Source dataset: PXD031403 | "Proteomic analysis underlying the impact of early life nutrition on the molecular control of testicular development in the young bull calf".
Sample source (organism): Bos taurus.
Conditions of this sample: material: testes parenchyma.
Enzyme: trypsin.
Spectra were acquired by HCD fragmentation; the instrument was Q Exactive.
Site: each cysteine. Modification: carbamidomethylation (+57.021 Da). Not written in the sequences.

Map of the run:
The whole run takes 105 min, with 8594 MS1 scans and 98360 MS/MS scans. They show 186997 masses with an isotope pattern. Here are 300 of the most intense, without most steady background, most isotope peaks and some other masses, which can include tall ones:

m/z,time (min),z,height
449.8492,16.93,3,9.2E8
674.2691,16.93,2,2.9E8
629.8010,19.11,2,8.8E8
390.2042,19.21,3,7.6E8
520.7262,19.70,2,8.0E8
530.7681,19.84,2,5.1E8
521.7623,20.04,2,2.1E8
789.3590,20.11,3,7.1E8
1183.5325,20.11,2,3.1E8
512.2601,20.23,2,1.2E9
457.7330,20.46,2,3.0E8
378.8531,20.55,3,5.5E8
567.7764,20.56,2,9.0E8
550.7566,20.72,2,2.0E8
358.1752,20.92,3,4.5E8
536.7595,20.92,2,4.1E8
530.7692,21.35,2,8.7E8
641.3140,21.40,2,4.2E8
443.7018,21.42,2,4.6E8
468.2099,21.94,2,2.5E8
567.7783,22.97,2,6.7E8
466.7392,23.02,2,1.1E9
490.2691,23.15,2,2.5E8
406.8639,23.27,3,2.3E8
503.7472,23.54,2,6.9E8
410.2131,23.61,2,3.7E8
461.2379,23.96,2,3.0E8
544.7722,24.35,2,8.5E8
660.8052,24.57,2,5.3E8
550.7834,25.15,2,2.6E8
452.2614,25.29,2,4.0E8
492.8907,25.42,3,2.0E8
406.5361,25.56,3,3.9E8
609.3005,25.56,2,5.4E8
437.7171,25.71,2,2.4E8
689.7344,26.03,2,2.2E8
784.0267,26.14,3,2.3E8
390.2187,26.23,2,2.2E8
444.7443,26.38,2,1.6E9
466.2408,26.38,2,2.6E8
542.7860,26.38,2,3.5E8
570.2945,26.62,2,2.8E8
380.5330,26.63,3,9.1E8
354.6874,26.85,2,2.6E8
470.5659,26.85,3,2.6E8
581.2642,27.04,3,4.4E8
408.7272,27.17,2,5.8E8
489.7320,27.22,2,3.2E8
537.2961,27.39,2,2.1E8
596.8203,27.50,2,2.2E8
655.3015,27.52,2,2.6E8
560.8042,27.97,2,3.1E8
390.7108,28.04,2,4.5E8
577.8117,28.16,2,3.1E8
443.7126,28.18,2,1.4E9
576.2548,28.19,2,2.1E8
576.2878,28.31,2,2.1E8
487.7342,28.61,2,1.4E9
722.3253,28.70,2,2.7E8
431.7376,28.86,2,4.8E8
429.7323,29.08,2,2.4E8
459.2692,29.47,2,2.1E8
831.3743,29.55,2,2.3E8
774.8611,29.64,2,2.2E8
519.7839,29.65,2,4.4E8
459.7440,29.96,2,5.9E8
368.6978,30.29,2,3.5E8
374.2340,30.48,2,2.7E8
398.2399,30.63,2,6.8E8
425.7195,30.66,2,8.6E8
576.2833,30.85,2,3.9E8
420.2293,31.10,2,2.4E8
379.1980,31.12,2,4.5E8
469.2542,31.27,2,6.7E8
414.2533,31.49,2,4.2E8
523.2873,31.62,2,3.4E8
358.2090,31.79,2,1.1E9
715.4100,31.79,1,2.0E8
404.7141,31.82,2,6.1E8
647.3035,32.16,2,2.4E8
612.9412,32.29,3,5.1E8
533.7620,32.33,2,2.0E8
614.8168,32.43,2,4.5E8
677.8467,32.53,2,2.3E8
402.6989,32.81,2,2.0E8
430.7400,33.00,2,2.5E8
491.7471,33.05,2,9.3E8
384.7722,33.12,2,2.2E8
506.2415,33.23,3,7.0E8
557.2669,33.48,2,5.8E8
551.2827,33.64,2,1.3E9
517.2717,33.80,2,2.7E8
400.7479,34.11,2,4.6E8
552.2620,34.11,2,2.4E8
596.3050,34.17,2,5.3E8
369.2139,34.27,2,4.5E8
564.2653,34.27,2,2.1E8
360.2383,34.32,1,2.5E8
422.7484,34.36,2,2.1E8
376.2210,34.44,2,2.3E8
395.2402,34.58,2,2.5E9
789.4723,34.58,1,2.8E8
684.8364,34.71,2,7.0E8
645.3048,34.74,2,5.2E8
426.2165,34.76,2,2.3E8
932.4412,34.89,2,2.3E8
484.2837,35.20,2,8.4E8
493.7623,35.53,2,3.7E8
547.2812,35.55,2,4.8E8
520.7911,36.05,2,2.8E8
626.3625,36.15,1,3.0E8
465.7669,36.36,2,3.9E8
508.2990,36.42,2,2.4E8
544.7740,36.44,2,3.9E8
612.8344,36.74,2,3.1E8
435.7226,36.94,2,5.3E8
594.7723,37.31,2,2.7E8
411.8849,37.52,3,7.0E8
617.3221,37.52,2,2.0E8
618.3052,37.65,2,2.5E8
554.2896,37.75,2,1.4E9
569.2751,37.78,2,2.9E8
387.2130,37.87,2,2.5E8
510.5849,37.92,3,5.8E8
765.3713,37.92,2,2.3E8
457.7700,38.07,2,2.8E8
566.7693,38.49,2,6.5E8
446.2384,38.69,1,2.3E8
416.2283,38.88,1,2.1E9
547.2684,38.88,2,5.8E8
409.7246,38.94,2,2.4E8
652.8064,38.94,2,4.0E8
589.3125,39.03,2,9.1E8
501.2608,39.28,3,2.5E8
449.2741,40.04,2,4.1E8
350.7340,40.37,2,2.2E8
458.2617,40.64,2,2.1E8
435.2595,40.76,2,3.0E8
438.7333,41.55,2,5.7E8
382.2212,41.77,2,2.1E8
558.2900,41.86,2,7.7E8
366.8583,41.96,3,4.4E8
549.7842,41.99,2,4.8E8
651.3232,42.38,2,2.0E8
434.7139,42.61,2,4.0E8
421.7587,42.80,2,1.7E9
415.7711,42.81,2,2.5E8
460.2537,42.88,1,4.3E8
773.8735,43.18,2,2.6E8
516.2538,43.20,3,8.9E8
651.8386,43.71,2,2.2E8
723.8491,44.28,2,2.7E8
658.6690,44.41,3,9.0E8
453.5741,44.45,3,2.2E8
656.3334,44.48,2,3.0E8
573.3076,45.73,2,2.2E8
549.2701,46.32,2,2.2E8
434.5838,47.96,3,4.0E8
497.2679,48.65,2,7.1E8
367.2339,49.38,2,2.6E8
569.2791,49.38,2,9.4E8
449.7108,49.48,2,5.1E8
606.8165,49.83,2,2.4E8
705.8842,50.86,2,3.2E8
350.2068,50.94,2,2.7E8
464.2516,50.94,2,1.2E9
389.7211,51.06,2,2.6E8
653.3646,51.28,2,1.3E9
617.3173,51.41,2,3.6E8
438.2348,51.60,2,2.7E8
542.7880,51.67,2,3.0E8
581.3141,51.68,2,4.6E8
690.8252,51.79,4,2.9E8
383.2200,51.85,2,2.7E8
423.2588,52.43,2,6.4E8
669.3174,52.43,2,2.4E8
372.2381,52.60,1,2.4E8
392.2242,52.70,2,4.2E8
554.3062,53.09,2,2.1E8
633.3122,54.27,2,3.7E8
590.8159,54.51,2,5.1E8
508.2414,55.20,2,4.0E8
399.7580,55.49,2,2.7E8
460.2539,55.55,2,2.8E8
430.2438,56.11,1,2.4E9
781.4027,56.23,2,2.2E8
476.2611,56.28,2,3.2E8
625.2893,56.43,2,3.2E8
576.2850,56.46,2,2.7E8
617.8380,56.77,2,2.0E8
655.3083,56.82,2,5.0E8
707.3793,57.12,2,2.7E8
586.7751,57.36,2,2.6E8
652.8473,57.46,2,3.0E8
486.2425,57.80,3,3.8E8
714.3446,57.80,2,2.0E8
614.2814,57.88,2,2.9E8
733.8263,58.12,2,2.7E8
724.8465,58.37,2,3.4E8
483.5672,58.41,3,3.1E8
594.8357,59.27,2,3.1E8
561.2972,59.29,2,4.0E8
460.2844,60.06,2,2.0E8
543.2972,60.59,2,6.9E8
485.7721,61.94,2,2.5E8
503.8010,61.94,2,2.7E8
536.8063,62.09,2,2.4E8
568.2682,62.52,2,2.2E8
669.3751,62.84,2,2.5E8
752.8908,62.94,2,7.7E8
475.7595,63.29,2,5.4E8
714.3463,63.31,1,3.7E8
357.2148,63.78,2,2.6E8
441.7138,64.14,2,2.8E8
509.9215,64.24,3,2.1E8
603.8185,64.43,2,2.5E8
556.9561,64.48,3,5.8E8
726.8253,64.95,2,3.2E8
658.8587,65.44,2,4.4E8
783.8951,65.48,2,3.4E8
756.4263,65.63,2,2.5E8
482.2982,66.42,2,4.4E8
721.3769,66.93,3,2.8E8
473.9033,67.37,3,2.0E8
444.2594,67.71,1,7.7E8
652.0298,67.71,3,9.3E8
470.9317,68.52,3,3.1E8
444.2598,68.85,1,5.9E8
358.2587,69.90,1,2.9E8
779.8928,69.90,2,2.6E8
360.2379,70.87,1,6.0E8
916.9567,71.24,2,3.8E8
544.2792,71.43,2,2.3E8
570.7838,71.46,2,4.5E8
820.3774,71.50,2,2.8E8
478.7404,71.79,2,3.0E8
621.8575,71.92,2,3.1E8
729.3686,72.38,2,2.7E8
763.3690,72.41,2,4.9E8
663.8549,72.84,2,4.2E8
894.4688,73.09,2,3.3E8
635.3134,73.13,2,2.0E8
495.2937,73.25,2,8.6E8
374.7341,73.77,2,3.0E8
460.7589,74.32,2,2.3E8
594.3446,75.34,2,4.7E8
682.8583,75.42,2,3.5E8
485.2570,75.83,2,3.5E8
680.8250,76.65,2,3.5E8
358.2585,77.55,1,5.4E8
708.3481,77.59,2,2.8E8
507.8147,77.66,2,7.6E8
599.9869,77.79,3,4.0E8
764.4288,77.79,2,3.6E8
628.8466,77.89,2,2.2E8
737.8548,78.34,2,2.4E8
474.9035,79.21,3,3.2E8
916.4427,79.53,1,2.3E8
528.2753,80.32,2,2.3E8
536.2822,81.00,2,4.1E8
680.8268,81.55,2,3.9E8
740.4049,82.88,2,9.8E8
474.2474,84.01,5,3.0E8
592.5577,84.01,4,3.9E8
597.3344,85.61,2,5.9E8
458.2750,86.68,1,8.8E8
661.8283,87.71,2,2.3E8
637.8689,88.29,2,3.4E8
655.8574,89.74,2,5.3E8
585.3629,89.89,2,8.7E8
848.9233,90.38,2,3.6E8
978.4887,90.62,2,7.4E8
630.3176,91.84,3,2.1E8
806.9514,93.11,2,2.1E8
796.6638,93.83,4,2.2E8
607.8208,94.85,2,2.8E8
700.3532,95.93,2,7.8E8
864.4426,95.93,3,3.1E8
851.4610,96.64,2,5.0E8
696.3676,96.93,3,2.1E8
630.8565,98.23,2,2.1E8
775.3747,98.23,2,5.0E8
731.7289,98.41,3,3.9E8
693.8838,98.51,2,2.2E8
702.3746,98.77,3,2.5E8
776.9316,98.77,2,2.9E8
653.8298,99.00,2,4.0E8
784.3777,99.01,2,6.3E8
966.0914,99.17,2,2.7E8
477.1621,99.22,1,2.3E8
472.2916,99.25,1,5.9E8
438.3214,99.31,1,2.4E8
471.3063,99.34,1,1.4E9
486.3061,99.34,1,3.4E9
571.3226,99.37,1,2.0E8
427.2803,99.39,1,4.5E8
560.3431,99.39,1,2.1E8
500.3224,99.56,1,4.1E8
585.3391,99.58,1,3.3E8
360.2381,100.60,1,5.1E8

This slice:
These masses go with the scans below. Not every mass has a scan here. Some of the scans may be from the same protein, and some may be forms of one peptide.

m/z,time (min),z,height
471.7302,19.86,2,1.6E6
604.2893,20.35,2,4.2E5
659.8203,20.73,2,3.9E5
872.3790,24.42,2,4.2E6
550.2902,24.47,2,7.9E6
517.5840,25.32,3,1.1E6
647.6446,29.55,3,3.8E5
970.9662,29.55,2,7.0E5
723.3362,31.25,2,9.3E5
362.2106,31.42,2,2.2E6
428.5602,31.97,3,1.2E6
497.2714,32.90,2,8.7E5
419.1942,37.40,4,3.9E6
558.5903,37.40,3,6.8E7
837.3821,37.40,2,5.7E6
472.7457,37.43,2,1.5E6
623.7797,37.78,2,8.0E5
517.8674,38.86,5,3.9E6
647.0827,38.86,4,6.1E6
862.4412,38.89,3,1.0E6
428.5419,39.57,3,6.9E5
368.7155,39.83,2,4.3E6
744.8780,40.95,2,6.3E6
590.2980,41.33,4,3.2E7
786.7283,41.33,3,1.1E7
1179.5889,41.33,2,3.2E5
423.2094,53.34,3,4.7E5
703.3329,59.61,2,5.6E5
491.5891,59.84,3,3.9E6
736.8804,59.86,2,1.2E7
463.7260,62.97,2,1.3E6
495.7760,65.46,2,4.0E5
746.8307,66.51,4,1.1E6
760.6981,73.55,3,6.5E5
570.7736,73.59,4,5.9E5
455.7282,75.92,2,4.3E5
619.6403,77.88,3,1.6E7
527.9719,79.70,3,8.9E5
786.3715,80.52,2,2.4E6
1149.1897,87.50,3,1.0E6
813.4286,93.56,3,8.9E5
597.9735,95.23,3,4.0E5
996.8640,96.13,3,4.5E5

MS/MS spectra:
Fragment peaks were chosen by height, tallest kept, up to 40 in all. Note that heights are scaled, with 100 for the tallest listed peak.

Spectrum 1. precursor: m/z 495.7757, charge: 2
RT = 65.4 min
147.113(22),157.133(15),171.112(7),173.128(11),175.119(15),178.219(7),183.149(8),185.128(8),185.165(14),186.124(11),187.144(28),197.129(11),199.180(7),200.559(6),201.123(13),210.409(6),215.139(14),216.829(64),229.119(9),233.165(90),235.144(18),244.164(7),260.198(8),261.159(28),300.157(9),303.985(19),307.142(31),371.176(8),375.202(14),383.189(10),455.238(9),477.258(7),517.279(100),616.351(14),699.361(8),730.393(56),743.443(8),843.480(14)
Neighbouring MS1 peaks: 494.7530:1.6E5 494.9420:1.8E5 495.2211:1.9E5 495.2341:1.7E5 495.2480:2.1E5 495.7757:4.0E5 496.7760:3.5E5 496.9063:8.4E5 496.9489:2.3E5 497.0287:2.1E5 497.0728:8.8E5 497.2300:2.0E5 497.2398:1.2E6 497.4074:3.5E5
Ranked matches:
* FLNVPLCK, confident
Identified fragments: 147.113 = y1, 197.129 = int. VP, 233.165 = a2, 261.159 = b2, 307.142 = y2, 371.176 = int. PLC, 375.202 = b3, 517.279 = y4, 616.351 = y5, 730.393 = y6, 843.480 = y7

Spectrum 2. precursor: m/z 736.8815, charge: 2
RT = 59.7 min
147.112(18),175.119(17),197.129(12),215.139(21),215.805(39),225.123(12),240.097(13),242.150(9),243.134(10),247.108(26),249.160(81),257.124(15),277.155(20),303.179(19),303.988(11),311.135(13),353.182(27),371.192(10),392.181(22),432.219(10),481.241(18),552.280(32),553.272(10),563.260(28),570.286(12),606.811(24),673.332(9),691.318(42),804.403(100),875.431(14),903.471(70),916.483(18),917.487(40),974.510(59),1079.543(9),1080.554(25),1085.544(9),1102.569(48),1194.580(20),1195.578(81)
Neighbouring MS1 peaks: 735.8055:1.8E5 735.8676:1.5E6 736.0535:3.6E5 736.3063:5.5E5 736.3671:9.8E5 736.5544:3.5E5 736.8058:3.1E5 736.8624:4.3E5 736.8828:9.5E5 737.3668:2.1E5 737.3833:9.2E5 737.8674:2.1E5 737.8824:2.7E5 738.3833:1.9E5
Ranked matches:
* ELQQAVLQMEQR, confident
Identified fragments: 175.119 = y1, 215.139 = a2, 225.123 = b2-H2O, 242.150 = int. LQ, 243.134 = b2, 257.124 = int. QQ, 303.179 = y2, 353.182 = b3-H2O, 371.192 = b3, 432.219 = y3, 481.241 = b4-H2O, 552.280 = b5-H2O, 563.260 = y4, 570.286 = b5, 606.811 = y10-H2O++, 691.318 = y5, 804.403 = y6, 903.471 = y7, 974.510 = y8, 1085.544 = y9-NH3, 1102.569 = y9

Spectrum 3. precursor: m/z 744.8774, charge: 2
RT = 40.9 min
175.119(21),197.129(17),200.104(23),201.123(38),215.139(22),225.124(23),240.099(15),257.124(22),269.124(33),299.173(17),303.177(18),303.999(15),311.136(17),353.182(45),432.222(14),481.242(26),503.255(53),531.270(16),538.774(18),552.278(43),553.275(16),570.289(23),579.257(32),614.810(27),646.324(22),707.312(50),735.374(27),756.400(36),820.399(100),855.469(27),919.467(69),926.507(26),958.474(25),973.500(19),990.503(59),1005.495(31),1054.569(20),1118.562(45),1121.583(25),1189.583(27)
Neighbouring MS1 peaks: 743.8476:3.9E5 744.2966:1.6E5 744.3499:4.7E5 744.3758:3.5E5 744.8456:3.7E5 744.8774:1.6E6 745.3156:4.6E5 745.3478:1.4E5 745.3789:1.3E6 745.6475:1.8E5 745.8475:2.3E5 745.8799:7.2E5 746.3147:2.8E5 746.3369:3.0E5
Against scan 2, the neutral mass is about 15.99 Da heavier. Shared peaks include scan 2's b5, y1, y2 and y3. Shifted by that mass: that scan's y4 to 579.257, y5 to 707.312, y6 to 820.399, y7 to 919.467, y8 to 990.503.
Ranked matches:
* ELQQAVLQM[Oxidation]EQR, confident
Identified fragments: 175.119 = y1, 200.104 = int. QA, 215.139 = a2, 225.124 = b2-H2O, 257.124 = int. QQ, 299.173 = int. QAV, 303.177 = y2, 353.182 = b3-H2O, 432.222 = y3, 481.242 = b4-H2O, 552.278 = b5-H2O, 570.289 = b5, 579.257 = y4, 614.810 = y10-H2O++, 707.312 = y5, 756.400 = y6-CH4SO, 820.399 = y6, 855.469 = y7-CH4SO, 919.467 = y7, 926.507 = y8-CH4SO, 990.503 = y8, 1054.569 = y9-CH4SO, 1118.562 = y9

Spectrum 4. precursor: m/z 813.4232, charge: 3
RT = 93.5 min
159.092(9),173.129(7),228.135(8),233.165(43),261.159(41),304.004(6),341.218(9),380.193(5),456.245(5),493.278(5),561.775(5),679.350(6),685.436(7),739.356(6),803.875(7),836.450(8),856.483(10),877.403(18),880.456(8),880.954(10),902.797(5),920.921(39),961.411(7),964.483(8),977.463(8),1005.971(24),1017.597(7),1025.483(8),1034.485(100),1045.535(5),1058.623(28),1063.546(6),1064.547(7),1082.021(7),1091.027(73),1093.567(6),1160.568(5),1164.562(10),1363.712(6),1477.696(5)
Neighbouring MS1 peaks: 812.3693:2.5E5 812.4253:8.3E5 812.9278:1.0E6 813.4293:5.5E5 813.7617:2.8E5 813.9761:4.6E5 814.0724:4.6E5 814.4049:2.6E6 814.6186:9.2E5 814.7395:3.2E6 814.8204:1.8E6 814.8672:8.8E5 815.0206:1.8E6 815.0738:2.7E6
Ranked matches:
* IEHLWPQGPSTVDAAFLWDKK, probable
Identified fragments: 159.092 = Imm-W, 380.193 = b3, 493.278 = b4, 679.350 = b5, 880.456 = y16++, 880.954 = y16++ isotope, 964.483 = y17-H2O++, 1093.567 = y9

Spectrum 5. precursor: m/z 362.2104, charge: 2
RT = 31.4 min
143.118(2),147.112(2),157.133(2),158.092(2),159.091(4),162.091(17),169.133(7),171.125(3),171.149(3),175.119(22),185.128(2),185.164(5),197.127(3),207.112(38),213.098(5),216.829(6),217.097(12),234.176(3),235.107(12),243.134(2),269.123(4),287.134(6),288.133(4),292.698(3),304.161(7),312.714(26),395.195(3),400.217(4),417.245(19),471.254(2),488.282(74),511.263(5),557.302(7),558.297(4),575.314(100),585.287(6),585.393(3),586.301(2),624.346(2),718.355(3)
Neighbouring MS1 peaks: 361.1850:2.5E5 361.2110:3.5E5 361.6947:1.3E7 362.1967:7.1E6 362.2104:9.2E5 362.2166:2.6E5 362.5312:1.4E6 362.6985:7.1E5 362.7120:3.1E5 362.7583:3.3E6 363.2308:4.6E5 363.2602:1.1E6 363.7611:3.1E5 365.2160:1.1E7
Ranked matches: none found

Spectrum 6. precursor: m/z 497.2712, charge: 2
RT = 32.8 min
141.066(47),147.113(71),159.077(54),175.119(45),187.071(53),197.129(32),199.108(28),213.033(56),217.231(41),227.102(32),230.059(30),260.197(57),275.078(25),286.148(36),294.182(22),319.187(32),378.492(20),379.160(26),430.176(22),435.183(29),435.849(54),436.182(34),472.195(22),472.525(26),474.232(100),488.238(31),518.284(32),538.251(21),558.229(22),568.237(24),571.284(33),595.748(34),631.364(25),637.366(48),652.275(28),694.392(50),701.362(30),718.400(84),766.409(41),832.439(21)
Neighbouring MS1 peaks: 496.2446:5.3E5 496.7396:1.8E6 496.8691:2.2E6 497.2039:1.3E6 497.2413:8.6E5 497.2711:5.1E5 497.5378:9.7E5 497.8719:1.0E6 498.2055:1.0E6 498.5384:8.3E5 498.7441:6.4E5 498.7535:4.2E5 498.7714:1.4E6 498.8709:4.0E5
Ranked matches:
* GELGPPQAPK, probable
Identified fragments: 147.113 = y1, 159.077 = a2, 187.071 = b2, 319.187 = y6++, 637.366 = y6, 694.392 = y7

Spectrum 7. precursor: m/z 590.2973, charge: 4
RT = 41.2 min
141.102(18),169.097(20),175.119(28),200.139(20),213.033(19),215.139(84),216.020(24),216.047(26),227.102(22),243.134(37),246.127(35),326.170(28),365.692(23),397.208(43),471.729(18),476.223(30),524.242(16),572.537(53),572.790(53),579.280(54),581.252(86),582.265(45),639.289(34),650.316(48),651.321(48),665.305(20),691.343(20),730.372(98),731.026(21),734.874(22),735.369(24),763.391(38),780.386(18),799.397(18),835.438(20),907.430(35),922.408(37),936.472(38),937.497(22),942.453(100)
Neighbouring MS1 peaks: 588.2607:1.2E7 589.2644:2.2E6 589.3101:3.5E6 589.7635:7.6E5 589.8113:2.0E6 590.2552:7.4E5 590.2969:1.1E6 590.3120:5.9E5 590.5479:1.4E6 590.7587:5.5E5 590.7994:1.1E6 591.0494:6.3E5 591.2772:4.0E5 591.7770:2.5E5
Ranked matches:
* APELGHGVEGGNVAKPDPEVTER, probable
Identified fragments: 141.102 = a2, 169.097 = b2, 175.119 = y1, 326.170 = int. PEV, 365.692 = y6++, 397.208 = int. PELG, 471.729 = y8++, 572.537 = y22++++, 572.790 = y22++++ isotope, 730.372 = y6, 734.874 = y14++, 735.369 = y14++ isotope, 799.397 = y15++, 942.453 = y8

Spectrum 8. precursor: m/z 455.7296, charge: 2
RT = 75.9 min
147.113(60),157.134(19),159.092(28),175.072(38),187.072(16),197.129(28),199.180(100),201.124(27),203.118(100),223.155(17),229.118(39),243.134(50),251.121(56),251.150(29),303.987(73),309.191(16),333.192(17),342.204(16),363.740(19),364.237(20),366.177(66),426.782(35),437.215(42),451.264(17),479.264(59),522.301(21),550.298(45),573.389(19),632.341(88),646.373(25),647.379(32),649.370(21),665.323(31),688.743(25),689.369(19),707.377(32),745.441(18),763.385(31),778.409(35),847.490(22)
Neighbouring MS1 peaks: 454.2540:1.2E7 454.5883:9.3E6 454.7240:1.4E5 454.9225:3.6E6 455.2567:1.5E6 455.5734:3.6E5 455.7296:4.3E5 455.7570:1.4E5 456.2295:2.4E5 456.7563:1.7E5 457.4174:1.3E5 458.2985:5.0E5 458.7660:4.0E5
Ranked matches:
* FMADLWK, confident
Identified fragments: 147.113 = y1, 159.092 = Imm-W, 251.121 = a2, 333.192 = y2, 632.341 = y5, 763.385 = y6
Probable second peptide in the scan: IDHILDAL (2+, m/z 455.26): 229.118 = b2, 366.177 = b3, 479.264 = b4, 707.377 = b6, 778.409 = b7

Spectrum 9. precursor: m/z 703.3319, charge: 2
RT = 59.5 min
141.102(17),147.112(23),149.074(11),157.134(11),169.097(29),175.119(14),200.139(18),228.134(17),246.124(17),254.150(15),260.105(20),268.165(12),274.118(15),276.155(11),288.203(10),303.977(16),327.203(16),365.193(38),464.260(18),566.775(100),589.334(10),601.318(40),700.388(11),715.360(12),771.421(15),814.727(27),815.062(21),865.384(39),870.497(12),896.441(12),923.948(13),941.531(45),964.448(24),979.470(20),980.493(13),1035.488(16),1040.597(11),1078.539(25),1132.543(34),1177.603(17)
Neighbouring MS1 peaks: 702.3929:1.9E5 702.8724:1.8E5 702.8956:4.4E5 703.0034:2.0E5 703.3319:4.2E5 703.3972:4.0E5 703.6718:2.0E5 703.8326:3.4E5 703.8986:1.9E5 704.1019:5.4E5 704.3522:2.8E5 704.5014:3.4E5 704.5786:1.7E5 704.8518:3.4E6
Ranked matches:
* SWPAVGN[Deamidated]CSSAIR, probable
Identified fragments: 175.119 = y1, 228.134 = int. AVG, 246.124 = a2, 268.165 = int. PAV, 274.118 = b2, 288.203 = y2, 566.775 = y11++, 865.384 = y8, 964.448 = y9, 1035.488 = y10, 1132.543 = y11

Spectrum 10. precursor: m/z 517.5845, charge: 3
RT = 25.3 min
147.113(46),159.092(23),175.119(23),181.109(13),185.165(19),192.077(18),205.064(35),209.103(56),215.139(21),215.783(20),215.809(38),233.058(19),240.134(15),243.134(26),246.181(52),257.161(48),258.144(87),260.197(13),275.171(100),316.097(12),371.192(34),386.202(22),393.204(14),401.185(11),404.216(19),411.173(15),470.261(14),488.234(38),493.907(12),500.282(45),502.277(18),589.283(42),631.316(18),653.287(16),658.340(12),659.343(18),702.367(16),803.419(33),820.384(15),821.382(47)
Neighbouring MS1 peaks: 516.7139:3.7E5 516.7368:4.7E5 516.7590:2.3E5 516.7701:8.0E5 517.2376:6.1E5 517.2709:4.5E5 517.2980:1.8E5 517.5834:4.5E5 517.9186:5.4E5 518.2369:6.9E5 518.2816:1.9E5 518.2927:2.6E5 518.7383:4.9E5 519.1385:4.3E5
Ranked matches:
* AHQDMHTQLQDVK, probable
Identified fragments: 147.113 = y1, 181.109 = y3++, 209.103 = b2, 246.181 = y2, 411.173 = b7++, 493.907 = y12+++, 653.287 = b11++

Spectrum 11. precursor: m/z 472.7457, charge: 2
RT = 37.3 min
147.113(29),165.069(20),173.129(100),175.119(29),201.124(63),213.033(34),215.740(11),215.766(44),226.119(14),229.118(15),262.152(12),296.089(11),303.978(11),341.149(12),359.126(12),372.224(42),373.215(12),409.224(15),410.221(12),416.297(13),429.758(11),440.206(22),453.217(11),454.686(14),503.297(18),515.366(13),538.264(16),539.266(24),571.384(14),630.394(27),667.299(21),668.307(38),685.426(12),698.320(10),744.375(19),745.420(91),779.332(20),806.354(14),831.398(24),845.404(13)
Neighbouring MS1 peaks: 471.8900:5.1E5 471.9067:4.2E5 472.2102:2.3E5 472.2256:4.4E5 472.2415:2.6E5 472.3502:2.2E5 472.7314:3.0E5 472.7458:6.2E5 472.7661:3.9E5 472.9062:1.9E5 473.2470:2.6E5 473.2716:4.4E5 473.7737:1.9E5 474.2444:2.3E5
Ranked matches:
* LSDAWPQK, probable
Identified fragments: 147.113 = y1, 173.129 = a2, 201.124 = b2, 372.224 = y3, 744.375 = y6, 831.398 = y7
Probable second peptide in the scan: SLDDVIKR (2+, m/z 473.27): 175.119 = y1, 416.297 = y3, 515.366 = y4, 630.394 = y5, 745.420 = y6

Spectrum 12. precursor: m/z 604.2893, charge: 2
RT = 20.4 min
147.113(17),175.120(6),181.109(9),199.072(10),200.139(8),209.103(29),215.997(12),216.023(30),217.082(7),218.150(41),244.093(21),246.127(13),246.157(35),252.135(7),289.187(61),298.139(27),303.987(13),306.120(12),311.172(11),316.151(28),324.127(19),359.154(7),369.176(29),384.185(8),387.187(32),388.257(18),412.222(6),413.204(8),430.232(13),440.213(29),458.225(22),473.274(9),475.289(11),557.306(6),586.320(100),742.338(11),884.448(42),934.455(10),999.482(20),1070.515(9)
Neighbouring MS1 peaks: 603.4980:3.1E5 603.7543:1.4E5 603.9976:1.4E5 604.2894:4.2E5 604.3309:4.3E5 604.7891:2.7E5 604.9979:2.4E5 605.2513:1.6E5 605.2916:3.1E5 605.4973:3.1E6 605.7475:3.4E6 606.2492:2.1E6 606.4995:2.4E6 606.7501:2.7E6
Ranked matches:
* HADPTEPVDAR, confident
Identified fragments: 175.120 = y1, 181.109 = a2, 209.103 = b2, 246.157 = y2, 306.120 = b3-H2O, 324.127 = b3, 557.306 = y5, 884.448 = y8, 999.482 = y9, 1070.515 = y10

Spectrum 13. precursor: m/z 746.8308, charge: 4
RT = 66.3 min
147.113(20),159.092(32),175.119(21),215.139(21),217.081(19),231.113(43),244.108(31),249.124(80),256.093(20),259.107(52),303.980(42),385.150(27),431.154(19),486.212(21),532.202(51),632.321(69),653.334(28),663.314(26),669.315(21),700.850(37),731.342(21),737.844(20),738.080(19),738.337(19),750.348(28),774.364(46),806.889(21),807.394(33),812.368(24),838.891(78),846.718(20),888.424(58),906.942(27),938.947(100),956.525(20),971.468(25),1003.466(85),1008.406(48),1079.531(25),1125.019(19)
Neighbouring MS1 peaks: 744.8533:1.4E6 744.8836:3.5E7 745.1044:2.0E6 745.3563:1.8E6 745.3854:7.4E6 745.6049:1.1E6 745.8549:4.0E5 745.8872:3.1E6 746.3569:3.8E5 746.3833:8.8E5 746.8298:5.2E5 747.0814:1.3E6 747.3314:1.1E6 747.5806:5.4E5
Ranked matches:
* EFGDTGEGWETVEM[Oxidation]HPAYTEEELRR, probable
Identified fragments: 159.092 = Imm-W, 175.119 = y1, 217.081 = int. DT, 244.108 = int. GW, 249.124 = a2, 259.107 = b2-H2O, 431.154 = b4-H2O, 532.202 = b5-H2O, 632.321 = y10++, 669.315 = y16+++, 700.850 = y11++, 731.342 = y17+++, 750.348 = y18+++, 774.364 = y12++, 806.889 = y13-CH4SO++, 807.394 = y13-CH4SO++ isotope, 812.368 = y20+++, 838.891 = y13++, 888.424 = y14++, 906.942 = y15-CH4SO++, 938.947 = y15++, 971.468 = y16-CH4SO++, 1003.466 = y16++, 1125.019 = y18++

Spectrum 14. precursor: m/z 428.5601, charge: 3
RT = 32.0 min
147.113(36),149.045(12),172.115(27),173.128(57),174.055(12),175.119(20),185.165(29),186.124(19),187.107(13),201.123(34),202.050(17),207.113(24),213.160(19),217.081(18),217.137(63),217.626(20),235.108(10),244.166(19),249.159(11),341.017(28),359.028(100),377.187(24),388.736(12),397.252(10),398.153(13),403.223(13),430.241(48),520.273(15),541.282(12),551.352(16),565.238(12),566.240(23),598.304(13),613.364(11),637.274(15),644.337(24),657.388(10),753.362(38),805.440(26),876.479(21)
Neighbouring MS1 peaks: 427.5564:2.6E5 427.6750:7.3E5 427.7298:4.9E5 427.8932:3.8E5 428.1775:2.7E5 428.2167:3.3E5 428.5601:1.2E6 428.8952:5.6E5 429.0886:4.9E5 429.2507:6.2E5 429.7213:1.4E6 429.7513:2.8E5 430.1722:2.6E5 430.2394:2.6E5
Ranked matches: no confident match

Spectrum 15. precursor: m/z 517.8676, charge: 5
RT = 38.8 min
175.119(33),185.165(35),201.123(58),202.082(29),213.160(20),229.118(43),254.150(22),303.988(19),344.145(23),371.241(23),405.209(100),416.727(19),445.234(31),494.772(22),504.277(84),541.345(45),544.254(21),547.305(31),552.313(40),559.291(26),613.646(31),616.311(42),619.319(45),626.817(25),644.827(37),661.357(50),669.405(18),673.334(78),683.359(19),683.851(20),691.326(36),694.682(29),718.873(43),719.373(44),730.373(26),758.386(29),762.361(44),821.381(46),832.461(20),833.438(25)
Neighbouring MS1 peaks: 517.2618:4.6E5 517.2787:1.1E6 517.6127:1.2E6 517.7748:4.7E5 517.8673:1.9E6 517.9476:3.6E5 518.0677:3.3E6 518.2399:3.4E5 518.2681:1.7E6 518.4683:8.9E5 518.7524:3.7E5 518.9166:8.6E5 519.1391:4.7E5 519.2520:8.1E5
Ranked matches:
* ARAPELGHGVEGGNVAKPDPEVTER, probable
Identified fragments: 175.119 = y1, 405.209 = y3, 416.727 = b8++, 445.234 = b9++, 494.772 = b10++, 504.277 = y4, 559.291 = b11++, 616.311 = b13++, 619.319 = b19+++, 673.334 = b14++, 694.682 = b21+++, 730.373 = y6, 758.386 = b16++

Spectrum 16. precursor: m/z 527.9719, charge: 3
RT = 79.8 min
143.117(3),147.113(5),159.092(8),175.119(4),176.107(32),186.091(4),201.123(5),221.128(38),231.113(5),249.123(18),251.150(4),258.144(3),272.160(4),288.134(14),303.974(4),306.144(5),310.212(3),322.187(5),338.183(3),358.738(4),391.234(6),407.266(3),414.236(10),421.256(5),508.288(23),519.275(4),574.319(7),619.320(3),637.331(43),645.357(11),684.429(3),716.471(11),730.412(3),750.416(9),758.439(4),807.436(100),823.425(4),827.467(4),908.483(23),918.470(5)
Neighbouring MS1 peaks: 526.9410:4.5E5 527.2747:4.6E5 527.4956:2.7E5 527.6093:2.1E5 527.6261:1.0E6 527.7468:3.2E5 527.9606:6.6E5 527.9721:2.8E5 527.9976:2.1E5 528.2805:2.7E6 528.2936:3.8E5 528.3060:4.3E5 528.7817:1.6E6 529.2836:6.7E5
Ranked matches:
* IHSIQGTEPLVLFK, probable
Identified fragments: 147.113 = y1, 251.150 = b2, 310.212 = y5++, 338.183 = b3, 358.738 = y6++, 407.266 = y3, 619.320 = b6-NH3, 716.471 = y6
Probable second peptide in the scan: FTGLESVFR (2+, m/z 528.28): 175.119 = y1, 249.123 = b2, 306.144 = b3, 322.187 = y2, 421.256 = y3, 508.288 = y4, 637.331 = y5, 750.416 = y6, 807.436 = y7, 908.483 = y8

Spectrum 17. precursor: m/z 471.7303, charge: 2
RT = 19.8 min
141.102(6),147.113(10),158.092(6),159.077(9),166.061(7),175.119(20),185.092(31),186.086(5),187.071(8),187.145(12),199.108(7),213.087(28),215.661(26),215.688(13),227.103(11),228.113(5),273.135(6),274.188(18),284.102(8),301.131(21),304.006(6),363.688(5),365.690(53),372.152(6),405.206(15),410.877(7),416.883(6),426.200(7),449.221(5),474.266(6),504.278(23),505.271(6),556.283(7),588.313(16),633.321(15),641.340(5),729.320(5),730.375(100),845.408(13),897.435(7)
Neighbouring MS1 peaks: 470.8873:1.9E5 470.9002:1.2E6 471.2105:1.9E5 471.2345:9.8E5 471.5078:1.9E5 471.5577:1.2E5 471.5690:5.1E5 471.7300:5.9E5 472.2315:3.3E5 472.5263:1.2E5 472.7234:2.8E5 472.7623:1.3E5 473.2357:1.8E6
Against scan 7, the neutral mass is about 1415.71 Da lighter. Shared peaks include that scan's y1, y6 and y6++.
Ranked matches:
* PDPEVTER, confident
Identified fragments: 158.092 = y1-NH3, 175.119 = y1, 185.092 = a2, 199.108 = int. PE-CO, 213.087 = b2, 227.103 = int. PE, 365.690 = y6++, 405.206 = y3, 504.278 = y4, 633.321 = y5, 730.375 = y6, 845.408 = y7

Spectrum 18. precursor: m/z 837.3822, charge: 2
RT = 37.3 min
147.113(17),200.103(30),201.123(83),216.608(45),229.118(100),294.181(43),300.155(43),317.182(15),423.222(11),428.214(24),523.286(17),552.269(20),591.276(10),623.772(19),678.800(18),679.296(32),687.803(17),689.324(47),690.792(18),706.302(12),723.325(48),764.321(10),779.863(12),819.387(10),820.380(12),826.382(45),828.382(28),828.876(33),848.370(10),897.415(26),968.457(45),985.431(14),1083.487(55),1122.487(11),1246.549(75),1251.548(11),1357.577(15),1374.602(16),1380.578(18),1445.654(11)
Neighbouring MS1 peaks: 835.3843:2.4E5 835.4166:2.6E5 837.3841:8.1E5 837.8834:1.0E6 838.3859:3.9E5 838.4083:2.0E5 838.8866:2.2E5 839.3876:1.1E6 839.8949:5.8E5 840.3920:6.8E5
Ranked matches:
* DLAQYDAAHHEEFK, confident
Identified fragments: 147.113 = y1, 200.103 = int. AQ, 201.123 = a2, 229.118 = b2, 294.181 = y2, 300.155 = b3, 423.222 = y3, 428.214 = b4, 552.269 = y4, 591.276 = b5, 623.772 = y10++, 678.800 = y11-H2O++, 679.296 = y11-NH3++, 687.803 = y11++, 689.324 = y5, 690.792 = b12++, 706.302 = b6, 723.325 = y12++, 764.321 = b13++, 779.863 = y13++, 820.380 = a8, 826.382 = y6, 828.382 = precursor-H2O++, 828.876 = precursor-NH3++, 848.370 = b8, 897.415 = y7, 968.457 = y8, 985.431 = b9, 1083.487 = y9, 1122.487 = b10, 1246.549 = y10, 1251.548 = b11, 1357.577 = y11-NH3, 1374.602 = y11, 1380.578 = b12, 1445.654 = y12

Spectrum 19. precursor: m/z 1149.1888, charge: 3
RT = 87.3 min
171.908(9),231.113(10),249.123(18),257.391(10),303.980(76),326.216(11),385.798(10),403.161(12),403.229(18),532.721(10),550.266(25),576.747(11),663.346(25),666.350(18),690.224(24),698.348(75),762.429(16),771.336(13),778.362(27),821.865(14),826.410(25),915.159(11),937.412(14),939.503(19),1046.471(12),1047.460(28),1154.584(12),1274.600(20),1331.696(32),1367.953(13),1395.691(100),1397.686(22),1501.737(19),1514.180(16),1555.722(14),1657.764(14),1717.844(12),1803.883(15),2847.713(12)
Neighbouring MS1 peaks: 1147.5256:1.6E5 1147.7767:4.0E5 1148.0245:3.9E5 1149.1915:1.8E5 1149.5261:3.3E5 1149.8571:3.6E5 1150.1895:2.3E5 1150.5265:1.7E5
Ranked matches:
* EFGSPDGVCLHSVDAAFTCPGSSQLYIM[Oxidation]AGQK, probable
Identified fragments: 249.123 = a2, 403.161 = b4-H2O, 403.229 = y4, 550.266 = y5, 663.346 = y6, 666.350 = y13-CH4SO++, 698.348 = y13++, 771.336 = b8-H2O, 778.362 = y14++, 821.865 = b16++, 826.410 = y7, 939.503 = y8, 1154.584 = y10, 1331.696 = y13-CH4SO, 1395.691 = y13, 1555.722 = y14

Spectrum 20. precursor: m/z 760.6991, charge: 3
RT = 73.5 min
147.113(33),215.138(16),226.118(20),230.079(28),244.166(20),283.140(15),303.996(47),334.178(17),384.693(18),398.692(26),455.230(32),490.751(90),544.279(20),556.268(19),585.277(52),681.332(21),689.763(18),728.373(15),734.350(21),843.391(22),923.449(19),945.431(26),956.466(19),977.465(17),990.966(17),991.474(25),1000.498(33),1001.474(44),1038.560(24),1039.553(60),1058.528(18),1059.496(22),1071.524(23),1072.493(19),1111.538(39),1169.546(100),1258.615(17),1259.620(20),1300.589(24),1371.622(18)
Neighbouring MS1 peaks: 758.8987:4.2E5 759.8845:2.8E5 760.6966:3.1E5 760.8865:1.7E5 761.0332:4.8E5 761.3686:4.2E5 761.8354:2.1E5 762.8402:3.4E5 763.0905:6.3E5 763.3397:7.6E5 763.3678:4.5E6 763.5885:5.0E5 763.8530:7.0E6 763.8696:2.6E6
Ranked matches:
* GNKPDFHLAMPAEQAESFYK, probable
Identified fragments: 147.113 = y1, 283.140 = b3-NH3, 398.692 = b7++, 455.230 = b8++, 490.751 = b9++, 544.279 = y4, 556.268 = b10++, 585.277 = y10++, 681.332 = int. PDFHLA, 734.350 = y13-NH3++, 990.966 = y17++, 991.474 = y17++ isotope, 1072.493 = y9, 1111.538 = b10, 1169.546 = y10, 1300.589 = y11, 1371.622 = y12

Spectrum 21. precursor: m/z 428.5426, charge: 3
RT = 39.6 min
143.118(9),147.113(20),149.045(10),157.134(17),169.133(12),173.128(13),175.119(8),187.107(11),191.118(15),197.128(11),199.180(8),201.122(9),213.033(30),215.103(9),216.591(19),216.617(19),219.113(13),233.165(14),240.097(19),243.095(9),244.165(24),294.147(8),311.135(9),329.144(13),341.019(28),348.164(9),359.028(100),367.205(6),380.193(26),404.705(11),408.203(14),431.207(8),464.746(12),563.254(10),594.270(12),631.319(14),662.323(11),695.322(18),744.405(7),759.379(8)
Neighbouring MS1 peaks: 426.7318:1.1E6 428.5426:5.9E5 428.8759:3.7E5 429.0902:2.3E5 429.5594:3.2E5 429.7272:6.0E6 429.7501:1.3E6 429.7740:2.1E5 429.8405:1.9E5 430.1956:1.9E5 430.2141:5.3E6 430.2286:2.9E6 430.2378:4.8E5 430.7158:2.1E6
Ranked matches:
* EQAFLTYHM[Oxidation]K, confident
Identified fragments: 147.113 = y1, 240.097 = b2-H2O, 294.147 = y2, 311.135 = b3-H2O, 329.144 = b3, 348.164 = y5++, 404.705 = y6++, 431.207 = y3, 594.270 = y4, 631.319 = y5-CH4SO, 695.322 = y5, 744.405 = y6-CH4SO

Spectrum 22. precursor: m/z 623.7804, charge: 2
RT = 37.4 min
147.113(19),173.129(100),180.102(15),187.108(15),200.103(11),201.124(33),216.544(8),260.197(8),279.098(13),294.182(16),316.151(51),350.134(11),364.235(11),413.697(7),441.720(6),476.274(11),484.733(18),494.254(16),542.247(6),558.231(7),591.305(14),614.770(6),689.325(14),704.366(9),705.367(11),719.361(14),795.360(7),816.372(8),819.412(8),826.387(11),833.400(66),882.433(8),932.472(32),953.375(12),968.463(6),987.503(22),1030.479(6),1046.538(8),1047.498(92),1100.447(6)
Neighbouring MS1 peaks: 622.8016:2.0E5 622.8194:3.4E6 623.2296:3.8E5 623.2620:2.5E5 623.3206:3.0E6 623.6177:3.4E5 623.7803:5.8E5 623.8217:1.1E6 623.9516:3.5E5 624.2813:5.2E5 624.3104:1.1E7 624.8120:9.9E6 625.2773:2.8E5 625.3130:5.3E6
Compared with scan 18, this peptide measures about 427.20 Da lighter. Shared peaks include that scan's y1, y2, y5, y6 and y8. Shifted by that mass: scan 18's b6 to 279.098 (b2 here), b9 to 558.231 (b5 here), b12 to 953.375 (b8 here).
Ranked matches:
* YDAAHHEEFK, confident
Identified fragments: 147.113 = y1, 279.098 = b2, 294.182 = y2, 350.134 = b3, 413.697 = y6++, 484.733 = y8++, 542.247 = y9++, 558.231 = b5, 614.770 = precursor-H2O++, 689.325 = y5, 826.387 = y6, 953.375 = b8, 968.463 = y8, 1100.447 = b9

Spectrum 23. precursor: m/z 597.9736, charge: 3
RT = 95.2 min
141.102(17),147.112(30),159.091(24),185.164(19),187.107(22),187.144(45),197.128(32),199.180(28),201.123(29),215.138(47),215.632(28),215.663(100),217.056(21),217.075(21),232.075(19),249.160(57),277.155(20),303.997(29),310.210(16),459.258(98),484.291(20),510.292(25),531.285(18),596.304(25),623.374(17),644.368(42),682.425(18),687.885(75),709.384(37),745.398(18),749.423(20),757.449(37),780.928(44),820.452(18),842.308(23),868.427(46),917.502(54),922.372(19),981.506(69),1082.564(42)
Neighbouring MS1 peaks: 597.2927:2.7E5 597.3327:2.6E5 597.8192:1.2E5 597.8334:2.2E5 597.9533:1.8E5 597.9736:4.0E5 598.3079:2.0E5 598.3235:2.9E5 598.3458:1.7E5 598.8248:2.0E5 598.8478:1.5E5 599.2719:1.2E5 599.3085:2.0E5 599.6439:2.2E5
Ranked matches:
* ACADPAAGSVILLENLR, carrying a sodium ion in place of a proton (+21.982 Da) at an undetermined site, possible
Identified fragments: 232.075 = b2, 531.285 = y4, 644.368 = y5, 745.398 = y14++, 757.449 = y6, 780.928 = y15++, 922.372 = b10

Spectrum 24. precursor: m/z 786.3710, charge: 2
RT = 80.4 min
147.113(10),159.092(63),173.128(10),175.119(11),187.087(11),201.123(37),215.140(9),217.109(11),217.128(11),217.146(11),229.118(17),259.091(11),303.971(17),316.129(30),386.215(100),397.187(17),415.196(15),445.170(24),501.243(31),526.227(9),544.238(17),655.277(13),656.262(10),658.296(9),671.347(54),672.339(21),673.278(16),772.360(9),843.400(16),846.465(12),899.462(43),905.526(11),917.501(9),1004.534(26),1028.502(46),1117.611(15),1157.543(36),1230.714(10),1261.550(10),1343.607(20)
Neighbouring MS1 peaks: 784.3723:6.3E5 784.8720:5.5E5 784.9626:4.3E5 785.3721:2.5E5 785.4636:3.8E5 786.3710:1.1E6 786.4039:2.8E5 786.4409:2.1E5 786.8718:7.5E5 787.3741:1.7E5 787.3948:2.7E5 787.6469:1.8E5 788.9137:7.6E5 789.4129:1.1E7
Ranked matches:
* EVWEELDGLDPNR, confident
Identified fragments: 159.092 = Imm-W, 175.119 = y1, 201.123 = a2, 229.118 = b2, 259.091 = int. EE, 316.129 = int. WE, 386.215 = y3, 397.187 = b3-H2O, 415.196 = b3, 445.170 = int. WEE, 501.243 = y4, 526.227 = b4-H2O, 544.238 = b4, 655.277 = b5-H2O, 671.347 = y6, 673.278 = b5, 899.462 = y8, 1028.502 = y9, 1157.543 = y10, 1343.607 = y11

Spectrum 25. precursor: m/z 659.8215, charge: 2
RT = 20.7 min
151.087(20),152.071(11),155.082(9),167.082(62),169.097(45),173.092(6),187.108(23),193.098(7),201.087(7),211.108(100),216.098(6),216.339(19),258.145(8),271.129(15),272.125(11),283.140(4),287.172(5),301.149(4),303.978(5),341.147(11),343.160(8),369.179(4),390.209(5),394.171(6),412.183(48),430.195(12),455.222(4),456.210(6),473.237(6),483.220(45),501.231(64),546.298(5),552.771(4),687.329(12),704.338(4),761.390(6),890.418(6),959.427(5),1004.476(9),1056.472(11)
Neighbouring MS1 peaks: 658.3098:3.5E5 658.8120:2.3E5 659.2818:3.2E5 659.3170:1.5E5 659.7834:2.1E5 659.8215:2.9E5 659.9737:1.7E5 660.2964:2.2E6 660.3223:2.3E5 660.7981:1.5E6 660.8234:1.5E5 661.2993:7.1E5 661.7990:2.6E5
Ranked matches:
* TGGVNENTGVSAGR, probable
Identified fragments: 216.098 = b3, 390.209 = y4, 412.183 = b5-NH3, 546.298 = y6, 761.390 = y8, 1004.476 = y10

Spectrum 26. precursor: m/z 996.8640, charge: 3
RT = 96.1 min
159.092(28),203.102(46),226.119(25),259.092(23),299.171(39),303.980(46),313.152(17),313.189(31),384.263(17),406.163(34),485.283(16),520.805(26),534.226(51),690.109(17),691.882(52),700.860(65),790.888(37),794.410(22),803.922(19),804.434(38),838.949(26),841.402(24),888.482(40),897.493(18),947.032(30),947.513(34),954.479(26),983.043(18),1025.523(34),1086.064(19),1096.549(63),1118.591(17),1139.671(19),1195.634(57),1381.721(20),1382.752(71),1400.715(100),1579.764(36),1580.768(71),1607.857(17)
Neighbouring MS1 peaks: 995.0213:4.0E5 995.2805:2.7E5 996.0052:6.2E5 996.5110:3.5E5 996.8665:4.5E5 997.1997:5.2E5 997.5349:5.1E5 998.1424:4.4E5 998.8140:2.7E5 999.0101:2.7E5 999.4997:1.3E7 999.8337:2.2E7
Ranked matches:
* ILQHVLQHAVAGDPQSVVAAIDSYSLEK, probable
Identified fragments: 226.119 = int. PQ, 299.171 = int. AVAG, 313.152 = int. PQS, 485.283 = b8++, 520.805 = b9++, 691.882 = b13++, 803.922 = y15++, 804.434 = b15++, 838.949 = b16-H2O++, 841.402 = y7, 888.482 = b17-H2O++, 897.493 = b17++, 947.032 = b18++, 954.479 = y8, 1025.523 = y9, 1096.549 = y10, 1139.671 = b10, 1195.634 = y11, 1381.721 = y13, 1382.752 = b13, 1607.857 = b15

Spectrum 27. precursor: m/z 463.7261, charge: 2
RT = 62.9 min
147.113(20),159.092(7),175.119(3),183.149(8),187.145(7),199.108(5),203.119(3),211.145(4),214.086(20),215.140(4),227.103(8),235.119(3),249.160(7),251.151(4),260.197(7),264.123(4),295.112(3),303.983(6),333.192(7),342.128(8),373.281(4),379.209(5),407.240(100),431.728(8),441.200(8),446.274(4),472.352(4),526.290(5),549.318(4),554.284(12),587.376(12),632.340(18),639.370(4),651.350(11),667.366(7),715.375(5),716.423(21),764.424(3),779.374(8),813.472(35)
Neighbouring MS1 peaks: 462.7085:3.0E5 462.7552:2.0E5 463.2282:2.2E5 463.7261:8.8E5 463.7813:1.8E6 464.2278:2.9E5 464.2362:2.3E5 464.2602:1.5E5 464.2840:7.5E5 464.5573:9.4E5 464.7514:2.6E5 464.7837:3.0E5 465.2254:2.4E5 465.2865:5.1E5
Against scan 8, the neutral mass is about 15.99 Da heavier. Shared peaks include that scan's y1, y2 and y5. Moved by the same mass: that scan's y6 to 779.374.
Ranked matches:
* FM[Oxidation]ADLWK, confident
Identified fragments: 147.113 = y1, 159.092 = Imm-W, 295.112 = b2, 333.192 = y2, 431.728 = precursor-CH4SO++, 446.274 = y3, 632.340 = y5, 715.375 = y6-CH4SO, 779.374 = y6
Probable second peptide in the scan: LPEDVLLK (2+, m/z 463.78): 211.145 = b2, 260.197 = y2, 373.281 = y3, 472.352 = y4, 554.284 = b5, 587.376 = y5, 667.366 = b6, 716.423 = y6, 813.472 = y7

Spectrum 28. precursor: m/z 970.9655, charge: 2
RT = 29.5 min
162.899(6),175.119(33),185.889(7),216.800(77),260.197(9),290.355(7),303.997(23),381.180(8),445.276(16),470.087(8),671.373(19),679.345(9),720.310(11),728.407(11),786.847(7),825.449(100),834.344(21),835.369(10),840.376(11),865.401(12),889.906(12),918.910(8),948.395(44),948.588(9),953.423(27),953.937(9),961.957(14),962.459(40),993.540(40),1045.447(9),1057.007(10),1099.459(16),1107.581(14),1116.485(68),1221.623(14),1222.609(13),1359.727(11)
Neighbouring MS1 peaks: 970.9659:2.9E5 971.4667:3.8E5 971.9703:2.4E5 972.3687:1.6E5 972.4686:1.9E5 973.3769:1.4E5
Ranked matches:
* [Gln->pyro-Glu]-QQQQSHNNPAPGPEGQLK, confident
Identified fragments: 260.197 = y2, 381.180 = int. PGPE, 445.276 = y4, 671.373 = y6, 720.310 = b6, 825.449 = y8, 834.344 = b7, 948.395 = b8, 961.957 = precursor-H2O++, 962.459 = precursor-NH3++, 993.540 = y10, 1045.447 = b9, 1099.459 = b10-NH3, 1107.581 = y11, 1116.485 = b10, 1221.623 = y12

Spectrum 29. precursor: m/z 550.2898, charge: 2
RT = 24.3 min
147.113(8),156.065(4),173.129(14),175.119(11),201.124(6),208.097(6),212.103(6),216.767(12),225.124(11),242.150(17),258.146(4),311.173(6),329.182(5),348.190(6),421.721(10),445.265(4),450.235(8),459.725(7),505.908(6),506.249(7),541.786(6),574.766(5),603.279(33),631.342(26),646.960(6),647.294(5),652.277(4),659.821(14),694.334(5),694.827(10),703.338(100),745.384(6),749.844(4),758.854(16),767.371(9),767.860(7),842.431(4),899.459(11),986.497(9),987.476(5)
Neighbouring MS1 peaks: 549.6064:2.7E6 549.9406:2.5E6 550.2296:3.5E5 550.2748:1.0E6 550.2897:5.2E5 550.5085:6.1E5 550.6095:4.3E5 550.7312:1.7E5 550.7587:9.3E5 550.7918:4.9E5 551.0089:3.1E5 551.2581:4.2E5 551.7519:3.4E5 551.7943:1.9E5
Ranked matches:
* LSGPNPSVSNK, confident
Identified fragments: 147.113 = y1, 173.129 = a2, 201.124 = b2, 258.146 = b3, 348.190 = y3, 421.721 = y8++, 450.235 = y9++, 541.786 = precursor-NH3++, 631.342 = y6, 745.384 = y7, 842.431 = y8, 899.459 = y9, 986.497 = y10

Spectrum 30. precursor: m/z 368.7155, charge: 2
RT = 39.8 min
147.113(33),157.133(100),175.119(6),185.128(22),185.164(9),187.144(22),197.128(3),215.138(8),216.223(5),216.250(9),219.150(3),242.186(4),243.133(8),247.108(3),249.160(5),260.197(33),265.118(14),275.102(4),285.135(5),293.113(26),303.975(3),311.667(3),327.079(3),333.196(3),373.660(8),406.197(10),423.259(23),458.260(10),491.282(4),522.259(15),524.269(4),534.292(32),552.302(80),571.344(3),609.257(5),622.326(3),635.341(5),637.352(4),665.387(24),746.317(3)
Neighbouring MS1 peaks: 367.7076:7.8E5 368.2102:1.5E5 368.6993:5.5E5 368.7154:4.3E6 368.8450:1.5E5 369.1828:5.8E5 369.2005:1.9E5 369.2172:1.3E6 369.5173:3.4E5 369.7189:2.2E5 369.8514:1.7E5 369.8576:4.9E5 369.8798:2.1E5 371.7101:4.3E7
Ranked matches:
* AITTAFL, unlikely
Identified fragments: 157.133 = a2, 185.128 = b2, 187.144 = int. IT-CO, 197.128 = int. IT-H2O, 215.138 = int. IT, 458.260 = b5, 534.292 = y5-H2O, 552.302 = y5, 665.387 = y6

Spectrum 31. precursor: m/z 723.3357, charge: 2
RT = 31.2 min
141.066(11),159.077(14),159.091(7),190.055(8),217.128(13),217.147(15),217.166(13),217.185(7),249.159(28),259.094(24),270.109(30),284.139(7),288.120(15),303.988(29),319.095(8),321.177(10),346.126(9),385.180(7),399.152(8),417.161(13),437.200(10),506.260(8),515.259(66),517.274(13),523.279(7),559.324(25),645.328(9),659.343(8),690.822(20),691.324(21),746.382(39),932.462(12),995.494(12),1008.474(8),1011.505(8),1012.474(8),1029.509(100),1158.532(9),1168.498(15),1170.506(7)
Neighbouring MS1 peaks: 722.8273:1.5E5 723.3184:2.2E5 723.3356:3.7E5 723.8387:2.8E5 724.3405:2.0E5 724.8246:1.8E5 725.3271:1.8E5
Ranked matches:
* ASEEPWTQNQQK, confident
Identified fragments: 141.066 = b2-H2O, 159.077 = b2, 159.091 = Imm-W, 259.094 = int. EE, 270.109 = b3-H2O, 284.139 = int. PW, 288.120 = b3, 346.126 = int. SEE, 399.152 = b4-H2O, 417.161 = b4, 506.260 = y8-H2O++, 515.259 = y8++, 517.274 = y4, 645.328 = y5, 746.382 = y6, 932.462 = y7, 1011.505 = y8-H2O, 1012.474 = y8-NH3, 1029.509 = y8, 1158.532 = y9

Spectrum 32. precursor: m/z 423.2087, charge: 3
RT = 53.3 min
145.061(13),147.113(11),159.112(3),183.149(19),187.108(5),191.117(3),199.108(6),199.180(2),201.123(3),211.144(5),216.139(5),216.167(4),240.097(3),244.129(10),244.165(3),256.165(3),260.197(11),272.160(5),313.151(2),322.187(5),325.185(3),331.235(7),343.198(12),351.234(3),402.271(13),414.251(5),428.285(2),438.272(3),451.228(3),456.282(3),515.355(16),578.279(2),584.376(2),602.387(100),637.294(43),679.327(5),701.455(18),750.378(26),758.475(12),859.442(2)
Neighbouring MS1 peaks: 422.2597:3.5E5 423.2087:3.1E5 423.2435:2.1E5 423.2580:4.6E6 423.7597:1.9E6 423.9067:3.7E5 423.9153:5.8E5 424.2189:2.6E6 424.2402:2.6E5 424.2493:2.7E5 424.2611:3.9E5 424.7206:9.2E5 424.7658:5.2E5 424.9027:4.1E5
Relative to scan 21, the neutral mass is about 16.00 Da lighter. Recurring here: that scan's y1. Shifted by that mass: scan 21's y4 to 578.279, y5 to 679.327.
Ranked matches:
* EQAFLTYHMK, probable
Identified fragments: 147.113 = y1, 240.097 = b2-H2O, 578.279 = y4, 679.327 = y5
Probable second peptide in the scan: SGVSLAALK (2+, m/z 423.26): 145.061 = b2, 244.129 = b3, 260.197 = y2, 331.235 = y3, 402.271 = y4, 515.355 = y5, 602.387 = y6, 701.455 = y7, 758.475 = y8

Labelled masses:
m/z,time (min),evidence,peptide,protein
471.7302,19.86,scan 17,PDPEVTER,HPX
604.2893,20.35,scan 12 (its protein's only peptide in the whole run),HADPTEPVDAR,FAM193A (rests on one peptide)
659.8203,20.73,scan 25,TGGVNENTGVSAGR,EHBP1
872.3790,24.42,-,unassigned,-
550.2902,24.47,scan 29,LSGPNPSVSNK,THY1
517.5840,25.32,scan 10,AHQDMHTQLQDVK,GOLIM4
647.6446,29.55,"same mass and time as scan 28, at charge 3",[Gln->pyro-Glu]-QQQQSHNNPAPGPEGQLK,NUCB1
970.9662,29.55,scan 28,[Gln->pyro-Glu]-QQQQSHNNPAPGPEGQLK,NUCB1
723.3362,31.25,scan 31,ASEEPWTQNQQK,DNAJC1
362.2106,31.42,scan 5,unassigned,-
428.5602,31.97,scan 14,unassigned,-
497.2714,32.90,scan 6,GELGPPQAPK,EPSTI1
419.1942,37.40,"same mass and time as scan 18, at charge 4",DLAQYDAAHHEEFK,NUCB1
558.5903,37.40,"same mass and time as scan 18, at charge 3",DLAQYDAAHHEEFK,NUCB1
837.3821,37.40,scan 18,DLAQYDAAHHEEFK,NUCB1
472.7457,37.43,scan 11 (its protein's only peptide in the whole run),LSDAWPQK,TRABD (rests on one peptide)
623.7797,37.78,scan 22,YDAAHHEEFK,NUCB1
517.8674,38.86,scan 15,ARAPELGHGVEGGNVAKPDPEVTER,HPX
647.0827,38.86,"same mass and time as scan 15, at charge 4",ARAPELGHGVEGGNVAKPDPEVTER,HPX
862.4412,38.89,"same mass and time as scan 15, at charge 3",ARAPELGHGVEGGNVAKPDPEVTER,HPX
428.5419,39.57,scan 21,EQAFLTYHM[Oxidation]K,MRC1
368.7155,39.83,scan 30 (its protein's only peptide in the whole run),AITTAFL (only a guess),"TSNAX, if the peptide is right (rests on one peptide)"
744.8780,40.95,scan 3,ELQQAVLQM[Oxidation]EQR,NUCB1
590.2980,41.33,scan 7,APELGHGVEGGNVAKPDPEVTER,HPX
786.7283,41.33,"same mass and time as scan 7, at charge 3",APELGHGVEGGNVAKPDPEVTER,HPX
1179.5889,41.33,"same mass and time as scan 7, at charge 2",APELGHGVEGGNVAKPDPEVTER,HPX
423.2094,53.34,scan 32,EQAFLTYHMK,MRC1
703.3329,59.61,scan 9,SWPAVGN[Deamidated]CSSAIR,HPX
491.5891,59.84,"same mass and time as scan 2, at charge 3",ELQQAVLQMEQR,NUCB1
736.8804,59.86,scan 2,ELQQAVLQMEQR,NUCB1
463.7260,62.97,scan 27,FM[Oxidation]ADLWK,MYH11
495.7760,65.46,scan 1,FLNVPLCK,FOLR2
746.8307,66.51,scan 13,EFGDTGEGWETVEM[Oxidation]HPAYTEEELRR,a variant or close relative of NUCB1
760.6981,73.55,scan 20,GNKPDFHLAMPAEQAESFYK,DTD1
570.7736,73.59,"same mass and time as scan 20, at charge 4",GNKPDFHLAMPAEQAESFYK,DTD1
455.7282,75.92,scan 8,FMADLWK,MYH11
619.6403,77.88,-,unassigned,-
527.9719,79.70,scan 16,IHSIQGTEPLVLFK,NOL11
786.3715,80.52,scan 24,EVWEELDGLDPNR,NUCB1
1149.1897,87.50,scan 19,EFGSPDGVCLHSVDAAFTCPGSSQLYIM[Oxidation]AGQK,HPX
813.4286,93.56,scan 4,IEHLWPQGPSTVDAAFLWDKK,HPX
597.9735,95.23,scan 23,"ACADPAAGSVILLENLR and a sodium ion in place of a proton (+21.982 Da), position not fixed by the fragments (only a guess)","PGK1, if the peptide is right"
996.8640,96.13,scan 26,ILQHVLQHAVAGDPQSVVAAIDSYSLEK,COMT

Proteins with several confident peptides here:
- Scans 2, 3, 13, 18, 22, 24 and 28: 6 peptides of Nucleobindin-1 (NUCB1, Q0P569) or of its close relatives.
- Scans 4, 7, 9, 15, 17 and 19: 6 peptides of Hemopexin (HPX, Q3SZV7). These scans cover residues 27-51, 182-194, 290-310 and 341-372 of its 459 residues.